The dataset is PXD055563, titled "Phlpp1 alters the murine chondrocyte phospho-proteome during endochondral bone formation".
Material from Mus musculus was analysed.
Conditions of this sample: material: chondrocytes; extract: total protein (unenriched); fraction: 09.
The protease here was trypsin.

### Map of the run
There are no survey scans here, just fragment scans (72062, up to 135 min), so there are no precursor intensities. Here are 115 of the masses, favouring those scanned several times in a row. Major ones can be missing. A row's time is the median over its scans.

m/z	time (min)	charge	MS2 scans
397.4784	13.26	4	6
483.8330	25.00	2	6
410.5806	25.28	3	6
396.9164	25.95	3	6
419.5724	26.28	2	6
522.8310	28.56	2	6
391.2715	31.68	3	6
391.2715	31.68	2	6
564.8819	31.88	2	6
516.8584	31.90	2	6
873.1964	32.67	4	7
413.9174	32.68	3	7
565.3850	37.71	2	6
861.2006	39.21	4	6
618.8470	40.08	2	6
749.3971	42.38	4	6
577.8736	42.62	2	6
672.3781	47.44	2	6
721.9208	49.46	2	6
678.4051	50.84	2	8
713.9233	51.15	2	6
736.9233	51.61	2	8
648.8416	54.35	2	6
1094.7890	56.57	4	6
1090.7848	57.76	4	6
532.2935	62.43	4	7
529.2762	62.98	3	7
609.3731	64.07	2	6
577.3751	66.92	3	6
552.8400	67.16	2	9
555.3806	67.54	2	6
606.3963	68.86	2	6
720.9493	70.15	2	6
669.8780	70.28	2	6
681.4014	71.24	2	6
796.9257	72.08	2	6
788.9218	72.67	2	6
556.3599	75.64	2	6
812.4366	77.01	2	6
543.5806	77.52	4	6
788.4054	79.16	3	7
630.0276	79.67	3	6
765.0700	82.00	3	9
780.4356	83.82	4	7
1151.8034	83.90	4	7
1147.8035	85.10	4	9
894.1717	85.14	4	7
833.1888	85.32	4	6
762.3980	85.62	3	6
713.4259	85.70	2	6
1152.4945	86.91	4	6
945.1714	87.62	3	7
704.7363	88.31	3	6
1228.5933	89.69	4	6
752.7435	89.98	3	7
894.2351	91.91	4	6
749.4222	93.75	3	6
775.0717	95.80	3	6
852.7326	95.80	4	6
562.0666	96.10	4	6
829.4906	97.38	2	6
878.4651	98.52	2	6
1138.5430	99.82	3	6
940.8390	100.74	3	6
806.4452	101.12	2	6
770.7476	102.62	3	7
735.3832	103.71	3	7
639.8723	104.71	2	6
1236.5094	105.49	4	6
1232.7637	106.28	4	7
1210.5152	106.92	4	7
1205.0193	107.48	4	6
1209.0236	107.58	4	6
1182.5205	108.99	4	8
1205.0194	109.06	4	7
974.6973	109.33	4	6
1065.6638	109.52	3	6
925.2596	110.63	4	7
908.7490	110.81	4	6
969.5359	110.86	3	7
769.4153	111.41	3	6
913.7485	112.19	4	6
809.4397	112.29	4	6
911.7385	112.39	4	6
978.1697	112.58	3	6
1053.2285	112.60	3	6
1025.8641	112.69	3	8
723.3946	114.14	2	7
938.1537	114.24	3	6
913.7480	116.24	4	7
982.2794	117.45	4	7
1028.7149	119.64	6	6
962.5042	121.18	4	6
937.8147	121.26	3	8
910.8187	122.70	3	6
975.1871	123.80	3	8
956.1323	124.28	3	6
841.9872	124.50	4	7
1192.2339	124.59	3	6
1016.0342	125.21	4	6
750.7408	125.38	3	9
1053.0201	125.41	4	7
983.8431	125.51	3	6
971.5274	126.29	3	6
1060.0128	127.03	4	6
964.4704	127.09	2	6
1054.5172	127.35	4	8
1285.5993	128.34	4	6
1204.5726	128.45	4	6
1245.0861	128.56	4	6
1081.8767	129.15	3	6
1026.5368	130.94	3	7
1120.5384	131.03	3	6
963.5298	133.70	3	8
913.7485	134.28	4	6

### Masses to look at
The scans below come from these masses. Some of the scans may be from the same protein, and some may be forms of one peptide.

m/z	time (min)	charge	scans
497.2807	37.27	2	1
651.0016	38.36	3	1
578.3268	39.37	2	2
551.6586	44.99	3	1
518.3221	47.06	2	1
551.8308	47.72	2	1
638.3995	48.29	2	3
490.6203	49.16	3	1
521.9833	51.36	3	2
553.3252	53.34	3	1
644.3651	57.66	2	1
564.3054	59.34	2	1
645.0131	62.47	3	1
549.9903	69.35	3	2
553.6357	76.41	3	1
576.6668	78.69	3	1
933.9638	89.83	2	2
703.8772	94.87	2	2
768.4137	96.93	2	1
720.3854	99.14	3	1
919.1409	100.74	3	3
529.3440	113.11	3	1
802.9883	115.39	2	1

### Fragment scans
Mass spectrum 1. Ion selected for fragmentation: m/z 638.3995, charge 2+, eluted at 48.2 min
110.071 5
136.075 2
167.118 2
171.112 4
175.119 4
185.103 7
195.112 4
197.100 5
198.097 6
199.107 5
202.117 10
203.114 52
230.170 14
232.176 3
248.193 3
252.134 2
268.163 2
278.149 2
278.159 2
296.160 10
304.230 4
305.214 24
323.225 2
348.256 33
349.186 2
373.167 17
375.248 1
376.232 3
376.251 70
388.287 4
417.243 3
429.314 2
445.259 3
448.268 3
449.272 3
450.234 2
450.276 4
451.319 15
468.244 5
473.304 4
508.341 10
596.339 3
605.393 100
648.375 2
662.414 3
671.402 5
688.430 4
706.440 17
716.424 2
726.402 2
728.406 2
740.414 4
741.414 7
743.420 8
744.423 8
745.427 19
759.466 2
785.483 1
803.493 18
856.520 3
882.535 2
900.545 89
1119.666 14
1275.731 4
Interpretation: [TMTpro]-APPTPGK[TMTpro] (high, 99%)
Protein: Copine-1 (Cpne1, Q8C166)
Peak annotations:
451.32	y1
508.34	y2
605.39	y3
706.44	y4
803.49	y5
900.55	y6
376.25	b1
473.30	b2
671.40	b4
688.43	y4-H2O
785.48	y5-H2O
882.54	y6-H2O
348.26	a1
167.12	internal PP-CO
171.11	internal PT-CO
195.11	internal PP
199.11	internal PT
278.15	internal PPT-H2O
296.16	internal PPT
450.23	internal PPTPG
305.21	cleaved tag

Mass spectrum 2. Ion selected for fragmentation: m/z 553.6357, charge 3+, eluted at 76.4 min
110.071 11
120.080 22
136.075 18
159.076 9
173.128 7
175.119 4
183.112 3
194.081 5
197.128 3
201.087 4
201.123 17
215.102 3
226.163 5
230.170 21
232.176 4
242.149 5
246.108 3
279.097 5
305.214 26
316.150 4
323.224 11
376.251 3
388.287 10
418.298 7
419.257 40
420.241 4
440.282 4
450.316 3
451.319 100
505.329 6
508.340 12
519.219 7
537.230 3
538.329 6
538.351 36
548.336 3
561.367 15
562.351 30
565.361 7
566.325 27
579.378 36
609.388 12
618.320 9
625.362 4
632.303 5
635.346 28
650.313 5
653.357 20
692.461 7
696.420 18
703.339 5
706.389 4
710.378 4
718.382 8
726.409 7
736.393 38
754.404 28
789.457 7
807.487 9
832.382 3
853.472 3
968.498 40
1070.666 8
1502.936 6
Interpretation: TGSYGALAEISASK[TMTpro] (high, 99%)
Protein: Protein phosphatase 1 regulatory subunit 12A (Ppp1r12a, Q9DBR7)
Peak annotations:
451.32	y1
226.16	y1^2+
538.35	y2
609.39	y3
696.42	y4
159.08	b2
246.11	b3
537.23	b6
650.31	b7
519.22	b6-H2O
632.30	b7-H2O
703.34	b8-H2O
832.38	b9-H2O
242.15	internal GAL
136.08	imm Y
305.21	cleaved tag

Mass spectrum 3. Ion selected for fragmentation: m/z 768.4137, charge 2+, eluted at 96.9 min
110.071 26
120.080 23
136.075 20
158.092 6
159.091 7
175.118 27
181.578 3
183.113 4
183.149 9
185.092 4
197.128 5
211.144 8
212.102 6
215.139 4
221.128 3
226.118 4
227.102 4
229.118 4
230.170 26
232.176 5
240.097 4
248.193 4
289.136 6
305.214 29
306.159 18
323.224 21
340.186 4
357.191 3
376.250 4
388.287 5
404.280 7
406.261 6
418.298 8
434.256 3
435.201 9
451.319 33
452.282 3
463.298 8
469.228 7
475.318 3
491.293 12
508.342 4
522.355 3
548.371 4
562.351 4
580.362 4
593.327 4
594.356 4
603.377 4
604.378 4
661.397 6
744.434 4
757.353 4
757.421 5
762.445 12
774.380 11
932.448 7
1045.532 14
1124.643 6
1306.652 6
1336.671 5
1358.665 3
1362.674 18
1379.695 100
Interpretation: [TMTpro]-WLGTPIEEMR (high, 99%)
Protein: Poly(ADP-ribose) glycohydrolase (Parg, O88622)
Peak annotations:
175.12	y1
306.16	y2
435.20	y3
774.38	y6
932.45	y8
1045.53	y9
491.29	b1
604.38	b2
661.40	b3
762.45	b4
158.09	y1-NH3
289.14	y2-NH3
757.35	y6-NH3
744.43	b4-H2O
463.30	a1
340.19	internal PIE
469.23	internal PIEE
159.09	imm W
305.21	cleaved tag

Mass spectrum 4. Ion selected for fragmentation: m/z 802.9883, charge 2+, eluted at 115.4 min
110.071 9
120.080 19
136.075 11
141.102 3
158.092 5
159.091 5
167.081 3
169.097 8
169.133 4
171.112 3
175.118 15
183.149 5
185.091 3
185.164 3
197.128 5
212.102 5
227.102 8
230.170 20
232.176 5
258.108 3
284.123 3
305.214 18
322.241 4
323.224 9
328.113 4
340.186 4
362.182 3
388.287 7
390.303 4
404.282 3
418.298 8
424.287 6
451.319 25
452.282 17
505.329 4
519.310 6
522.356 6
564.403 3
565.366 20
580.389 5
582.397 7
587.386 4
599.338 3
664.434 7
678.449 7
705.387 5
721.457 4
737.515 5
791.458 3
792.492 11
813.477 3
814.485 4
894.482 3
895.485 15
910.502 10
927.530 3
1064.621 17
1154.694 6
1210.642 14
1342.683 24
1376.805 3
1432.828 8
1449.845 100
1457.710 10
Interpretation: [TMTpro]-FLINPELIVSR (fairly high, 85%) or anything else (very low, 15%)
Protein: Poly(ADP-ribose) glycohydrolase (Parg, O88622)
Peak annotations:
175.12	y1
587.39	y5
813.48	y7
927.53	y8
452.28	b1
565.37	b2
678.45	b3
792.49	b4
158.09	y1-NH3
910.50	y8-NH3
424.29	a1
340.19	internal PEL
120.08	imm F
305.21	cleaved tag

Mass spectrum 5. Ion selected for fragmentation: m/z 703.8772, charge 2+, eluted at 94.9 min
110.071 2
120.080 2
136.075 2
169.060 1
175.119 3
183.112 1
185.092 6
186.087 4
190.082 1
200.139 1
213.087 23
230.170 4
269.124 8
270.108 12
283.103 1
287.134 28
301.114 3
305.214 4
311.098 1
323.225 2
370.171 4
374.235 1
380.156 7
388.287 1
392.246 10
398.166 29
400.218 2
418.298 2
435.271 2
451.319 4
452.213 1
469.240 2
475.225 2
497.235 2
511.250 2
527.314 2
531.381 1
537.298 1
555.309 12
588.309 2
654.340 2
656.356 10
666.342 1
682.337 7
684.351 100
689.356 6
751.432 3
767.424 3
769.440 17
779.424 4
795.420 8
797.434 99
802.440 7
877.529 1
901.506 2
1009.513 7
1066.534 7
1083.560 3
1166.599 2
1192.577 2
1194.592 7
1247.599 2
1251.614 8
Interpretation: unidentified

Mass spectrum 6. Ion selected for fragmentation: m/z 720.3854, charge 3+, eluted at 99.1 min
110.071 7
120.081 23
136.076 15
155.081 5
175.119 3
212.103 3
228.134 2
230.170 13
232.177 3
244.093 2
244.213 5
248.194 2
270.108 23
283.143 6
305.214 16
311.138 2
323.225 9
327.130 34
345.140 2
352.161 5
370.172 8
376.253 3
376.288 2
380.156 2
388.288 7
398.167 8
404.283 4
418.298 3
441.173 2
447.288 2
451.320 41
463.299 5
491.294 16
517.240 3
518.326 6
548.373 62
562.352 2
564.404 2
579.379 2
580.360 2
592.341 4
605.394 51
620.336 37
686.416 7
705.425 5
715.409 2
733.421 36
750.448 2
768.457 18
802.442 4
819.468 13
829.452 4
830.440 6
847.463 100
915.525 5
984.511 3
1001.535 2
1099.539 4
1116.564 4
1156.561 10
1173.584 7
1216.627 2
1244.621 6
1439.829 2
Interpretation: [TMTpro]-WELNPGDGAFYGPK[TMTpro] (high, 99%)
Protein: Threonine--tRNA ligase 1, cytoplasmic (Tars1, Q9D0R2)
Peak annotations:
451.32	y1
548.37	y2
605.39	y3
768.46	y4
915.53	y5
491.29	b1
620.34	b2
733.42	b3
847.46	b4
1001.54	b6
1116.56	b7
1173.58	b8
1244.62	b9
750.45	y4-H2O
715.41	b3-H2O
829.45	b4-H2O
830.44	b4-NH3
984.51	b6-NH3
1099.54	b7-NH3
1156.56	b8-NH3
463.30	a1
592.34	a2
705.43	a3
819.47	a4
1216.63	a9
155.08	internal PG
212.10	internal NP
228.13	internal LN
244.09	internal DGA
270.11	internal PGD
283.14	internal FY-CO
311.14	internal FY
327.13	internal PGDG
398.17	internal PGDGA
120.08	imm F
136.08	imm Y
305.21	cleaved tag

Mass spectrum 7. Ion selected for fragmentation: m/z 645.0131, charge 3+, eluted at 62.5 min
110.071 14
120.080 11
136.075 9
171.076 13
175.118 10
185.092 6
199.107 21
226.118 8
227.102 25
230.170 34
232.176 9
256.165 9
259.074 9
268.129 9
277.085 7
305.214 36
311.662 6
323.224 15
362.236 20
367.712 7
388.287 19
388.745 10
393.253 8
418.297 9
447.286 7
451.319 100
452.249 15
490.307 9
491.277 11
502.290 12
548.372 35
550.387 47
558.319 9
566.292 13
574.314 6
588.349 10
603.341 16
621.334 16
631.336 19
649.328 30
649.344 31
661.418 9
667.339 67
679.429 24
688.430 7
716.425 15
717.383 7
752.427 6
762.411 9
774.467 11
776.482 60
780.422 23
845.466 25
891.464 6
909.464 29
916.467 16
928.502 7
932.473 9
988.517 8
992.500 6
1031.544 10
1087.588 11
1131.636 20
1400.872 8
Interpretation: [TMTpro]-M[Oxidation]NTLEM[Oxidation]TPEVK[TMTpro] (high, 99%)
Protein: Heme oxygenase 1 (Hmox1, P14901)
Peak annotations:
451.32	y1
550.39	y2
679.43	y3
776.48	y4
388.75	y4^2+
452.25	b1
566.29	b2
667.34	b3
780.42	b4
909.46	b5
661.42	y3-H2O
502.29	b2-CH4SO
603.34	b3-CH4SO
649.33	b3-H2O
716.43	b4-CH4SO
762.41	b4-H2O
845.47	b5-CH4SO
992.50	b6-CH4SO
752.43	a4
199.11	internal TP
227.10	internal PE
259.07	internal EM[Oxidation]-H2O
277.09	internal EM[Oxidation]
305.21	cleaved tag

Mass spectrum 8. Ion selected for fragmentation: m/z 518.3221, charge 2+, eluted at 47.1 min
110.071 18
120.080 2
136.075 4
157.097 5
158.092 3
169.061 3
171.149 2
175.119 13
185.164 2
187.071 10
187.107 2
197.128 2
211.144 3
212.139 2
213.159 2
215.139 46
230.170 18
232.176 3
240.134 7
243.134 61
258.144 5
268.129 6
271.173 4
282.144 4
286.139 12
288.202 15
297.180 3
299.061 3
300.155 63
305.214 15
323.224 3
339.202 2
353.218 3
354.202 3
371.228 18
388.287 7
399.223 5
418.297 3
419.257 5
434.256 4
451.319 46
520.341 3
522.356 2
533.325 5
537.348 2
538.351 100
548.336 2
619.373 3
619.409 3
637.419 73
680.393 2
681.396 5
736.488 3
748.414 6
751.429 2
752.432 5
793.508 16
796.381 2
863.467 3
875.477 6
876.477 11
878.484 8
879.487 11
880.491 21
Interpretation: LEGVVSK[TMTpro] (high, 98%)
Protein: Ephrin type-A receptor 2 (Epha2, Q03145)
Peak annotations:
451.32	y1
538.35	y2
637.42	y3
736.49	y4
793.51	y5
243.13	b2
300.16	b3
399.22	b4
520.34	y2-H2O
619.41	y3-H2O
282.14	b3-H2O
215.14	a2
371.23	a4
157.10	internal GV
169.06	internal EG-H2O
187.07	internal EG
187.11	internal VS
268.13	internal EGV-H2O
286.14	internal EGV
305.21	cleaved tag

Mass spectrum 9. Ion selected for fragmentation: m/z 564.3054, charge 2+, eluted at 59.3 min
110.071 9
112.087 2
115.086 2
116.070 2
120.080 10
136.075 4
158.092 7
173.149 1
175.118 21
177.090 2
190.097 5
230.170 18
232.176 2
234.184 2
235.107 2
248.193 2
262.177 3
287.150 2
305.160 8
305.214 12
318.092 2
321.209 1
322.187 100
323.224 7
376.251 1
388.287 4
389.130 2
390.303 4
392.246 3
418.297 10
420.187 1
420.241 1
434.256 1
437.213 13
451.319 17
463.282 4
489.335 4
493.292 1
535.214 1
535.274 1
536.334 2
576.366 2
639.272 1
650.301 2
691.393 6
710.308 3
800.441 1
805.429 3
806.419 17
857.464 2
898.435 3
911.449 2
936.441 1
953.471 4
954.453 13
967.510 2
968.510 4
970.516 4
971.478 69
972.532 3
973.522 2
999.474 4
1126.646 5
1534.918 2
Interpretation: [TMTpro]-LASDDFR (high, 99%)
Peak annotations:
175.12	y1
322.19	y2
437.21	y3
639.27	y5
710.31	y6
418.30	b1
489.34	b2
576.37	b3
691.39	b4
806.42	b5
158.09	y1-NH3
305.16	y2-NH3
420.19	y3-NH3
535.21	y4-NH3
390.30	a1
318.09	internal SDD
389.13	internal ASDD
112.09	imm R-NH3
120.08	imm F
305.21	cleaved tag

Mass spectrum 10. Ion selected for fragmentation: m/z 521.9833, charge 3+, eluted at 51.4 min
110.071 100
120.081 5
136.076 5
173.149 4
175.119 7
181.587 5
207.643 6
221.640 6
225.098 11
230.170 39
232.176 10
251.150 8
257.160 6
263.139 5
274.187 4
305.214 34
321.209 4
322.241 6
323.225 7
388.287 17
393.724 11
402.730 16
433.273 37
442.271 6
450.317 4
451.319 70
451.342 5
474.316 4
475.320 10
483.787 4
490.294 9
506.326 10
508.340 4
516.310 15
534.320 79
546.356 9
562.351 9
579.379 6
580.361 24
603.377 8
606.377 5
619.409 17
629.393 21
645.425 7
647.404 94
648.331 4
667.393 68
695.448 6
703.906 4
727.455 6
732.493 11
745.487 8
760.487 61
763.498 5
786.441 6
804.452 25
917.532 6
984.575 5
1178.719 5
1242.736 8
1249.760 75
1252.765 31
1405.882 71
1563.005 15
Interpretation: [TMTpro]-QTLLHSEK[TMTpro] (high, 99%)
Protein: Protein phosphatase 1 regulatory subunit 12A (Ppp1r12a, Q9DBR7)
Peak annotations:
451.32	y1
580.36	y2
667.39	y3
804.45	y4
402.73	y4^2+
917.53	y5
433.27	b1
534.32	b2
647.40	b3
760.49	b4
984.58	b6
562.35	y2-H2O
786.44	y4-H2O
393.72	y4-H2O^2+
629.39	b3-H2O
483.79	b6-H2O^2+
506.33	a2
619.41	a3
732.49	a4
516.31	parent-NH3^3+
225.10	internal HS
251.15	internal LH
110.07	imm H
305.21	cleaved tag

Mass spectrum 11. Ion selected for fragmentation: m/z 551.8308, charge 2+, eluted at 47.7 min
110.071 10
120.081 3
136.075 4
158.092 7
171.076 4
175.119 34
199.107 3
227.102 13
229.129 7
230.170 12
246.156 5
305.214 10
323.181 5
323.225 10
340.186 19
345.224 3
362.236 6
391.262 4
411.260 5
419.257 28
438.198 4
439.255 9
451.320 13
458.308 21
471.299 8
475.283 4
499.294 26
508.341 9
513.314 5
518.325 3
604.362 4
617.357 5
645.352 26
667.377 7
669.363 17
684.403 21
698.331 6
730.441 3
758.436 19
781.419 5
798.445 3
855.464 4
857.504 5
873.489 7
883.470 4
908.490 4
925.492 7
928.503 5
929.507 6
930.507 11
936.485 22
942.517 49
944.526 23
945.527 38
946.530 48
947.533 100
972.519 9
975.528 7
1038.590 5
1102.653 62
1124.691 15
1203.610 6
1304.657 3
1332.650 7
Interpretation: [TMTpro]-NPELVAR (low, 50%) or [TMTpro]-NPEIVAR (low, 50%)
Protein: Large ribosomal subunit protein bL9m (Mrpl9, Q99N94) (or a close relative)
Peak annotations for the first candidate:
175.12	y1
246.16	y2
345.22	y3
458.31	y4
684.40	y6
419.26	b1
645.35	b3
758.44	b4
857.50	b5
158.09	y1-NH3
229.13	y2-NH3
667.38	y6-NH3
391.26	a1
617.36	a3
730.44	a4
1102.65	parent
340.19	internal PEL
439.26	internal PELV
305.21	cleaved tag

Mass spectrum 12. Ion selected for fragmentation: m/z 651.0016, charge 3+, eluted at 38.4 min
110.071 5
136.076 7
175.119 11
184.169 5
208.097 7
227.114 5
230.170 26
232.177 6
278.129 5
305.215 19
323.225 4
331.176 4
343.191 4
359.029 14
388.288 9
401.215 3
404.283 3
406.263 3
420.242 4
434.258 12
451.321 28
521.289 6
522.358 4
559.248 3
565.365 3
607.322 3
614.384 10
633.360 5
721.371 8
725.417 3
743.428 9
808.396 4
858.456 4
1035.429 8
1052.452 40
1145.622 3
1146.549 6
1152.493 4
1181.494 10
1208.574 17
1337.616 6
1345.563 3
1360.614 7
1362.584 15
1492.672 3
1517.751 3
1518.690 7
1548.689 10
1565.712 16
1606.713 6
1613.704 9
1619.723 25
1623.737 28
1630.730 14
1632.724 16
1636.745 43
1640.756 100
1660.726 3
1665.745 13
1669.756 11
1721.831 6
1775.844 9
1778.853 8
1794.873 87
Interpretation: [TMTpro]-ESEASREDEYK[TMTpro] (high, 99%)
Protein: Protein phosphatase 1 regulatory subunit 12A (Ppp1r12a, Q9DBR7)
Peak annotations:
451.32	y1
614.38	y2
743.43	y3
858.46	y4
1517.75	y10
434.26	b1
521.29	b2
721.37	b4
808.40	b5
1208.57	b8
1337.62	b9
725.42	y3-H2O
406.26	a1
136.08	imm Y
305.22	cleaved tag

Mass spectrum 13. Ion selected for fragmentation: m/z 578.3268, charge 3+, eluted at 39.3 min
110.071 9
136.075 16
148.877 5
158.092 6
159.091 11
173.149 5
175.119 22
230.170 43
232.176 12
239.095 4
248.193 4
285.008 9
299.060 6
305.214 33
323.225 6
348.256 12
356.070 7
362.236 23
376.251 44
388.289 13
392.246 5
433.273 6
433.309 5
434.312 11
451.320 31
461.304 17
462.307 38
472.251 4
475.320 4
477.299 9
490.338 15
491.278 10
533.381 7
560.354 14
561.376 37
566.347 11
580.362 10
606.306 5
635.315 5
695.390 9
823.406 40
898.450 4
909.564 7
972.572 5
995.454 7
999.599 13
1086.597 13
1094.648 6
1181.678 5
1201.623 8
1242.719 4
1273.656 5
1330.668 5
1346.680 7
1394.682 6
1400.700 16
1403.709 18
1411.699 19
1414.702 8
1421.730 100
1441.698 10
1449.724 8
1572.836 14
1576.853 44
Interpretation: [TMTpro]-K[TMTpro]GDANSYNVR with an M+1 precursor (medium, 70%) or anything else (very low, 30%)
Protein: Ephrin type-A receptor 2 (Epha2, Q03145), if the peptide is right
Peak annotations:
175.12	y1
823.41	y7
995.45	y9
909.56	b3
1094.65	b5
1181.68	b6
158.09	y1-NH3
136.08	imm Y
305.21	cleaved tag

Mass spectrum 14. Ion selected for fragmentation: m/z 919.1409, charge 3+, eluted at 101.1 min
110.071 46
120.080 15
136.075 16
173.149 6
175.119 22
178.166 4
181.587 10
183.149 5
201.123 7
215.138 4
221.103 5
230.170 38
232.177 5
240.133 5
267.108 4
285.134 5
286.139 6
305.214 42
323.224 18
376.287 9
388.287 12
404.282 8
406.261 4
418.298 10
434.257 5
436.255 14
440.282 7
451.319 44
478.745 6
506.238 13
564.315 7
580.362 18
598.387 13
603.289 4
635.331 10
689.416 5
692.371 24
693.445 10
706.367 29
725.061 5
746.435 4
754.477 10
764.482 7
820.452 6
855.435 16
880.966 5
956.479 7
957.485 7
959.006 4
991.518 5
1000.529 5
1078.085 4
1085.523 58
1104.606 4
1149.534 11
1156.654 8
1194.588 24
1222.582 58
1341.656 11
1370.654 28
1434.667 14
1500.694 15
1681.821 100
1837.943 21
Interpretation: [TMTpro]-MQQYTEHFMVAGYTAIEK[TMTpro] (high, 99%)
Protein: Ephrin type-A receptor 2 (Epha2, Q03145)
Peak annotations:
451.32	y1
580.36	y2
693.45	y3
764.48	y4
1156.65	y8
436.26	b1
564.32	b2
692.37	b3
855.44	b4
956.48	b5
1085.52	b6
1222.58	b7
1500.69	b9
1194.59	a7
110.07	imm H
120.08	imm F
136.08	imm Y
305.21	cleaved tag
957.49	b5 13C

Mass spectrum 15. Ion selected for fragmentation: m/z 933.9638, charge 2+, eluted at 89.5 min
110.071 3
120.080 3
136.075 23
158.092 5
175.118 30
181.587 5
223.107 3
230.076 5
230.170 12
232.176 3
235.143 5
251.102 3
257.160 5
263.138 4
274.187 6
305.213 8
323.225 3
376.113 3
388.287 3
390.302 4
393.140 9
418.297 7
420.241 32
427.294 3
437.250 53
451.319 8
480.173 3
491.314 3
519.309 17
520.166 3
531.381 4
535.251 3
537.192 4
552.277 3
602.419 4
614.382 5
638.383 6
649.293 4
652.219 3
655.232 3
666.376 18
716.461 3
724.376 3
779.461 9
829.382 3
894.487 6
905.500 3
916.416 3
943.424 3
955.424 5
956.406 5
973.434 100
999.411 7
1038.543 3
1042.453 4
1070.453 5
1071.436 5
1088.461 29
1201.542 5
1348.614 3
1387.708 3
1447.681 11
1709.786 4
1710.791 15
Interpretation: [TMTpro]-DVFLN[Deamidated]GSYNDYVR (high, 99%)
Protein: YTH domain-containing protein 1 (Ythdc1, E9Q5K9)
Peak annotations:
175.12	y1
274.19	y2
437.25	y3
552.28	y4
829.38	y6
916.42	y7
973.43	y8
1088.46	y9
1201.54	y10
1348.61	y11
1447.68	y12
420.24	b1
519.31	b2
666.38	b3
779.46	b4
894.49	b5
1038.54	b7
158.09	y1-NH3
257.16	y2-NH3
535.25	y4-NH3
649.29	y5-NH3
955.42	y8-H2O
956.41	y8-NH3
1070.45	y9-H2O
1071.44	y9-NH3
491.31	a2
638.38	a3
223.11	internal SY-CO
230.08	internal ND
235.14	internal YV-CO
251.10	internal SY
263.14	internal YV
393.14	internal YND
480.17	internal SYND
120.08	imm F
136.08	imm Y
305.21	cleaved tag

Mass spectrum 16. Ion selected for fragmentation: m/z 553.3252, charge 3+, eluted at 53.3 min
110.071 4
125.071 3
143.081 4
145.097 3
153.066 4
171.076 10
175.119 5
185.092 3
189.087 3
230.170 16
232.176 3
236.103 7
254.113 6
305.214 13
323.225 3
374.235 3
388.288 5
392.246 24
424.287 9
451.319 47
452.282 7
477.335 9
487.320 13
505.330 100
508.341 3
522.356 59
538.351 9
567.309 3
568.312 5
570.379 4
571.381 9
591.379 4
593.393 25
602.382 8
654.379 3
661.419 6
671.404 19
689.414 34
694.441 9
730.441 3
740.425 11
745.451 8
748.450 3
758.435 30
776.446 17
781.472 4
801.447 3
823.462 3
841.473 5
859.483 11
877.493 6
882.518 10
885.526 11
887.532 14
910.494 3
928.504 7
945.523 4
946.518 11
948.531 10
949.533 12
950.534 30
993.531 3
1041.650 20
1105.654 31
Interpretation: [TMTpro]-SLPSSTSTAAK[TMTpro] (high, 99%)
Protein: Protein phosphatase 1 regulatory subunit 12A (Ppp1r12a, Q9DBR7)
Peak annotations:
451.32	y1
522.36	y2
593.39	y3
694.44	y4
781.47	y5
882.52	y6
392.25	b1
505.33	b2
602.38	b3
689.41	b4
776.45	b5
877.49	b6
568.31	y9-H2O^2+
487.32	b2-H2O
671.40	b4-H2O
758.44	b5-H2O
859.48	b6-H2O
946.52	b7-H2O
477.34	a2
661.42	a4
748.45	a5
143.08	internal AA
171.08	internal ST-H2O
185.09	internal PS
189.09	internal ST
305.21	cleaved tag

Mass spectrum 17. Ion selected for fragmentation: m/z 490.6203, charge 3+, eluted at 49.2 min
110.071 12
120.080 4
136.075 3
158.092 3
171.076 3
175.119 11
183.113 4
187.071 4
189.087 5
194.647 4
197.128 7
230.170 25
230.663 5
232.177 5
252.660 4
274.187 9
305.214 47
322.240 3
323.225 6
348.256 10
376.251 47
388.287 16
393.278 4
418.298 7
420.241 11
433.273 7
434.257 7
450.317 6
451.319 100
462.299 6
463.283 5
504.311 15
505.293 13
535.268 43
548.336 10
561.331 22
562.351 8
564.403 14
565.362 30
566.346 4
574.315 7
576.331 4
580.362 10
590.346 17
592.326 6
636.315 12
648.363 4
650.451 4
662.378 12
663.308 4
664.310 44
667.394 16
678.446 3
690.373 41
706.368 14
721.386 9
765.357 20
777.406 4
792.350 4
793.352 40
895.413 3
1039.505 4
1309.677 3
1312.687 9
Interpretation: [TMTpro]-AQGELSEK[TMTpro] (high, 99%)
Protein: Early endosome antigen 1 (Eea1, Q8BL66)
Peak annotations:
451.32	y1
580.36	y2
667.39	y3
376.25	b1
504.31	b2
561.33	b3
690.37	b4
562.35	y2-H2O
348.26	a1
662.38	a4
305.21	cleaved tag

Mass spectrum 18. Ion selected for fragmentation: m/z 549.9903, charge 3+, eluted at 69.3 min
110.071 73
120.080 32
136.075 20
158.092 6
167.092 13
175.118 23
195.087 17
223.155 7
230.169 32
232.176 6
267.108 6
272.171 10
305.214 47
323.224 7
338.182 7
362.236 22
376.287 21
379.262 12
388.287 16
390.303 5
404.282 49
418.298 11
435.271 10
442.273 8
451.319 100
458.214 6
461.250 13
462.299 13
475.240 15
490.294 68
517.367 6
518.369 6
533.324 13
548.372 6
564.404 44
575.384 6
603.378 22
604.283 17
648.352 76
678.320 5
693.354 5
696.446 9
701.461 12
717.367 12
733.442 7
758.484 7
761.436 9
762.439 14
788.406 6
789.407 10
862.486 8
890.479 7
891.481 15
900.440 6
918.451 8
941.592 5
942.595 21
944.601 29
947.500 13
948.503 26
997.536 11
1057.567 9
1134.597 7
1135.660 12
Interpretation: [TMTpro]-VEDLEGHIK[TMTpro] (high, 99%)
Protein: Early endosome antigen 1 (Eea1, Q8BL66)
Peak annotations:
451.32	y1
564.40	y2
701.46	y3
758.48	y4
404.28	b1
533.32	b2
648.35	b3
761.44	b4
890.48	b5
947.50	b6
376.29	a1
733.44	a4
862.49	a5
110.07	imm H
305.21	cleaved tag
Probably co-isolated: [TMTpro]-GQLQEAIEHYR, 3+, precursor 549.96. Ions: y1 175.12, y2 338.18, y3 475.24, b2 490.29, b3 603.38, y4 604.28, y5 717.37, y6 788.41

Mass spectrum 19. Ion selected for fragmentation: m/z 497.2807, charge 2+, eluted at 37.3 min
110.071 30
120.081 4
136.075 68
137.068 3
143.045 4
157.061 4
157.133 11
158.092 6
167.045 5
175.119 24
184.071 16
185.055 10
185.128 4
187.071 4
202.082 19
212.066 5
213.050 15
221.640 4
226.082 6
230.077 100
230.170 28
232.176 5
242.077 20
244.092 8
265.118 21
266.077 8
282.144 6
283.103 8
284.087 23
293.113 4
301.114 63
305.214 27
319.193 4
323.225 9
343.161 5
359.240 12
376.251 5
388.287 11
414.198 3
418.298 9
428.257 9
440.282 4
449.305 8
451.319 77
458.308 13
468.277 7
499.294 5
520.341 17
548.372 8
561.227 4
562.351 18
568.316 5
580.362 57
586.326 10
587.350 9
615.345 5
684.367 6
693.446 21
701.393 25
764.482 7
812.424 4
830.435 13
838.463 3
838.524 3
Interpretation: DAGGIEK[TMTpro] (fairly high, 95%)
Protein: Catenin delta-2 (Ctnnd2, O35927)
Peak annotations:
451.32	y1
580.36	y2
693.45	y3
187.07	b2
244.09	b3
301.11	b4
414.20	b5
562.35	y2-H2O
226.08	b3-H2O
283.10	b4-H2O
305.21	cleaved tag

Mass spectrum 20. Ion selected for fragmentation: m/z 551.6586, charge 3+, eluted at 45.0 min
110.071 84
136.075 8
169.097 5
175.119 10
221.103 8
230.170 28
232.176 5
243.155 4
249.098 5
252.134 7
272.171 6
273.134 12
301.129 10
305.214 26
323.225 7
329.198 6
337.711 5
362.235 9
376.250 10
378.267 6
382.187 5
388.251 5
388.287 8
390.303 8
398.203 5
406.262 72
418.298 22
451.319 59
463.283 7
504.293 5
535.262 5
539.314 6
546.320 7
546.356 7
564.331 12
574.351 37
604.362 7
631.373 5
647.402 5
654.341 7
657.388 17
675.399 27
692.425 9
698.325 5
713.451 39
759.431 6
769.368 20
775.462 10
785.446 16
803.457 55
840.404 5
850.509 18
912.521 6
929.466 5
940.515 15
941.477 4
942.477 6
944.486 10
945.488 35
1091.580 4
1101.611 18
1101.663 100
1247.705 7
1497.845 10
Interpretation: [TMTpro]-TPATQHYVK[TMTpro] (high, 99%)
Protein: Heme oxygenase 1 (Hmox1, P14901)
Peak annotations:
451.32	y1
713.45	y3
850.51	y4
1247.71	y8
406.26	b1
574.35	b3
675.40	b4
803.46	b5
940.52	b6
657.39	b4-H2O
785.45	b5-H2O
378.27	a1
546.36	a3
647.40	a4
775.46	a5
912.52	a6
169.10	internal PA
273.13	internal HY-CO
301.13	internal HY
398.20	internal PATQ
535.26	internal PATQH
698.33	internal PATQHY
110.07	imm H
136.08	imm Y
305.21	cleaved tag

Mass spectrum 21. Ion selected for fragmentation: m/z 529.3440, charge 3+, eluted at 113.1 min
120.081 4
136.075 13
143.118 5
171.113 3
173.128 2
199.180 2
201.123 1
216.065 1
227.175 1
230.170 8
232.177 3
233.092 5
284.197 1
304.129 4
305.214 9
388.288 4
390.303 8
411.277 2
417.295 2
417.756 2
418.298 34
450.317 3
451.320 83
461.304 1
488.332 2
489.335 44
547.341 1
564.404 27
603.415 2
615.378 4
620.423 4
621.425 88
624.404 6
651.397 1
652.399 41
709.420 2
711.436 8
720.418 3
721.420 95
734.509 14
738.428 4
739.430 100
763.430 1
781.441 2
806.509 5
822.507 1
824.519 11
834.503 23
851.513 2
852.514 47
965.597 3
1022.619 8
Interpretation: [TMTpro]-IAYSLLGLK[TMTpro] (high, 99%)
Protein: Ephrin type-A receptor 2 (Epha2, Q03145)
Peak annotations:
451.32	y1
564.40	y2
621.43	y3
734.51	y4
418.30	b1
489.34	b2
652.40	b3
739.43	b4
852.51	b5
965.60	b6
1022.62	b7
603.42	y3-H2O
721.42	b4-H2O
834.50	b5-H2O
390.30	a1
624.40	a3
711.44	a4
824.52	a5
143.12	internal LG-CO
171.11	internal LG
173.13	internal SL-CO
199.18	internal LL-CO
201.12	internal SL
227.18	internal LL
284.20	internal LLG
136.08	imm Y
305.21	cleaved tag

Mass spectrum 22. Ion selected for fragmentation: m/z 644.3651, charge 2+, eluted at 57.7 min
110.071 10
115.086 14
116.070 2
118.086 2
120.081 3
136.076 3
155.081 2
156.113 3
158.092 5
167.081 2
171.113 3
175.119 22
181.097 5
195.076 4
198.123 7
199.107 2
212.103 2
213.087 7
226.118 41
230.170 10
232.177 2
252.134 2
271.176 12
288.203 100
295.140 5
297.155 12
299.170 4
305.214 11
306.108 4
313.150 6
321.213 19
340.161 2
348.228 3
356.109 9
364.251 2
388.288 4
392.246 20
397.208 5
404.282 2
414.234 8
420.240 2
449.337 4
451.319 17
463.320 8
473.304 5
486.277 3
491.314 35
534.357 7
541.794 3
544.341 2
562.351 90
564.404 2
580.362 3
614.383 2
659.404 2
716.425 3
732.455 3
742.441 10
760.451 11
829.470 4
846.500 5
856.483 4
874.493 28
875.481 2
Interpretation: [TMTpro]-SVAPTNPQAV (high, 99%)
Protein: Large ribosomal subunit protein bL9m (Mrpl9, Q99N94)
Peak annotations:
118.09	y1
414.23	y4
392.25	b1
491.31	b2
562.35	b3
659.40	b4
760.45	b5
874.49	b6
171.11	y2-H2O
299.17	y3-H2O
397.21	y4-NH3
473.30	b2-H2O
544.34	b3-H2O
742.44	b5-H2O
856.48	b6-H2O
364.25	a1
463.32	a2
534.36	a3
732.46	a5
846.50	a6
295.14	internal PTN-H2O
297.16	internal PQA
313.15	internal PTN
340.16	internal NPQ
305.21	cleaved tag

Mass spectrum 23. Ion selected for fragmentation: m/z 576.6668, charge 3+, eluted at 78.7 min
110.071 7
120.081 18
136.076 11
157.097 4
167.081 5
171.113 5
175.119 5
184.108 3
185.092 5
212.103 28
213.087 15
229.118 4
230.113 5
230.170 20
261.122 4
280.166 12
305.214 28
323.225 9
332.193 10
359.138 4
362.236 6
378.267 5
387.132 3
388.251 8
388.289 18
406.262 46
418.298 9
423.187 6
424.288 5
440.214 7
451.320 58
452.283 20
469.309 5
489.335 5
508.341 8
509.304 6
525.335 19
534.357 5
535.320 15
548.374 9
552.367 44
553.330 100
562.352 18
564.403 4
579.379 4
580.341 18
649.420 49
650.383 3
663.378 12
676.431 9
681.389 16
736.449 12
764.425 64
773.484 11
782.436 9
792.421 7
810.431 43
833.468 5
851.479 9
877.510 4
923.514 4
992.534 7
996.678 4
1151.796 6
Interpretation: [TMTpro]-TFPNIDSPTK[TMTpro] (high, 99%)
Protein: Heme oxygenase 1 (Hmox1, P14901)
Peak annotations:
451.32	y1
552.37	y2
649.42	y3
736.45	y4
851.48	y5
406.26	b1
553.33	b2
650.38	b3
764.43	b4
877.51	b5
992.53	b6
534.36	y2-H2O
833.47	y5-H2O
535.32	b2-H2O
378.27	a1
525.34	a2
157.10	internal SP-CO
167.08	internal SP-H2O
184.11	internal PN-CO
185.09	internal SP
212.10	internal PN
229.12	internal ID
440.21	internal PNID
120.08	imm F
305.21	cleaved tag

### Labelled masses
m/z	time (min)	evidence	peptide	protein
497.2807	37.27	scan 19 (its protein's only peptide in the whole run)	DAGGIEK[TMTpro]	Ctnnd2 (rests on one peptide)
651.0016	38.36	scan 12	[TMTpro]-ESEASREDEYK[TMTpro]	Ppp1r12a
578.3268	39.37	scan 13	[TMTpro]-K[TMTpro]GDANSYNVR with an M+1 precursor (uncertain)	Epha2, if the peptide is right
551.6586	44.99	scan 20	[TMTpro]-TPATQHYVK[TMTpro]	Hmox1
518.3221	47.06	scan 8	LEGVVSK[TMTpro]	Epha2
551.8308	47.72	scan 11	[TMTpro]-NPELVAR (I or L uncertain)	Mrpl9 (or a close relative)
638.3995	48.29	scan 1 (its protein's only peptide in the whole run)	[TMTpro]-APPTPGK[TMTpro]	Cpne1 (rests on one peptide)
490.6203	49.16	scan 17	[TMTpro]-AQGELSEK[TMTpro]	Eea1
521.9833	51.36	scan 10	[TMTpro]-QTLLHSEK[TMTpro]	Ppp1r12a
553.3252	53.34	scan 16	[TMTpro]-SLPSSTSTAAK[TMTpro]	Ppp1r12a
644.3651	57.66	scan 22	[TMTpro]-SVAPTNPQAV	Mrpl9
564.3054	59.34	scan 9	[TMTpro]-LASDDFR	-
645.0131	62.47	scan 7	[TMTpro]-M[Oxidation]NTLEM[Oxidation]TPEVK[TMTpro]	Hmox1
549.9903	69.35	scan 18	[TMTpro]-VEDLEGHIK[TMTpro]	Eea1
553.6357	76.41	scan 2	TGSYGALAEISASK[TMTpro]	Ppp1r12a
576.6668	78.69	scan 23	[TMTpro]-TFPNIDSPTK[TMTpro]	Hmox1
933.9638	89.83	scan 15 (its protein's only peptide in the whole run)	[TMTpro]-DVFLN[Deamidated]GSYNDYVR	Ythdc1 (rests on one peptide)
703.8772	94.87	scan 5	unassigned	-
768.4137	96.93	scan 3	[TMTpro]-WLGTPIEEMR	Parg
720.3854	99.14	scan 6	[TMTpro]-WELNPGDGAFYGPK[TMTpro]	Tars1
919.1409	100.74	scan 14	[TMTpro]-MQQYTEHFMVAGYTAIEK[TMTpro]	Epha2
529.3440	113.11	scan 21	[TMTpro]-IAYSLLGLK[TMTpro]	Epha2
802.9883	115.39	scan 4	[TMTpro]-FLINPELIVSR	Parg

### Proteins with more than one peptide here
- Scans 2, 10, 12 and 16: 4 peptides of Protein phosphatase 1 regulatory subunit 12A (Ppp1r12a, Q9DBR7). These scans cover residues 287-294, 443-456, 585-595 and 743-753 of its 1029 residues.
- Scans 3 and 4: 2 peptides of Poly(ADP-ribose) glycohydrolase (Parg, O88622). These scans cover residues 446-455 and 752-762 of its 969 residues.
- Scans 7, 20 and 23: 3 peptides of Heme oxygenase 1 (Hmox1, P14901). These scans cover residues 108-116, 168-177 and 186-196 of its 289 residues.
- Scans 8, 14 and 21: 3 peptides of Ephrin type-A receptor 2 (Epha2, Q03145). These scans cover residues 679-685, 919-936 and 959-967 of its 977 residues. Scan 13 may belong here too.
- Scans 11 and 22: 2 peptides of Large ribosomal subunit protein bL9m (Mrpl9, Q99N94). These scans cover residues 182-188 and 256-265 of its 265 residues. 1 of the peptides could also come from a close relative.
- Scans 17 and 18: 2 peptides of Early endosome antigen 1 (Eea1, Q8BL66). These scans cover residues 363-370 and 725-733 of its 1411 residues.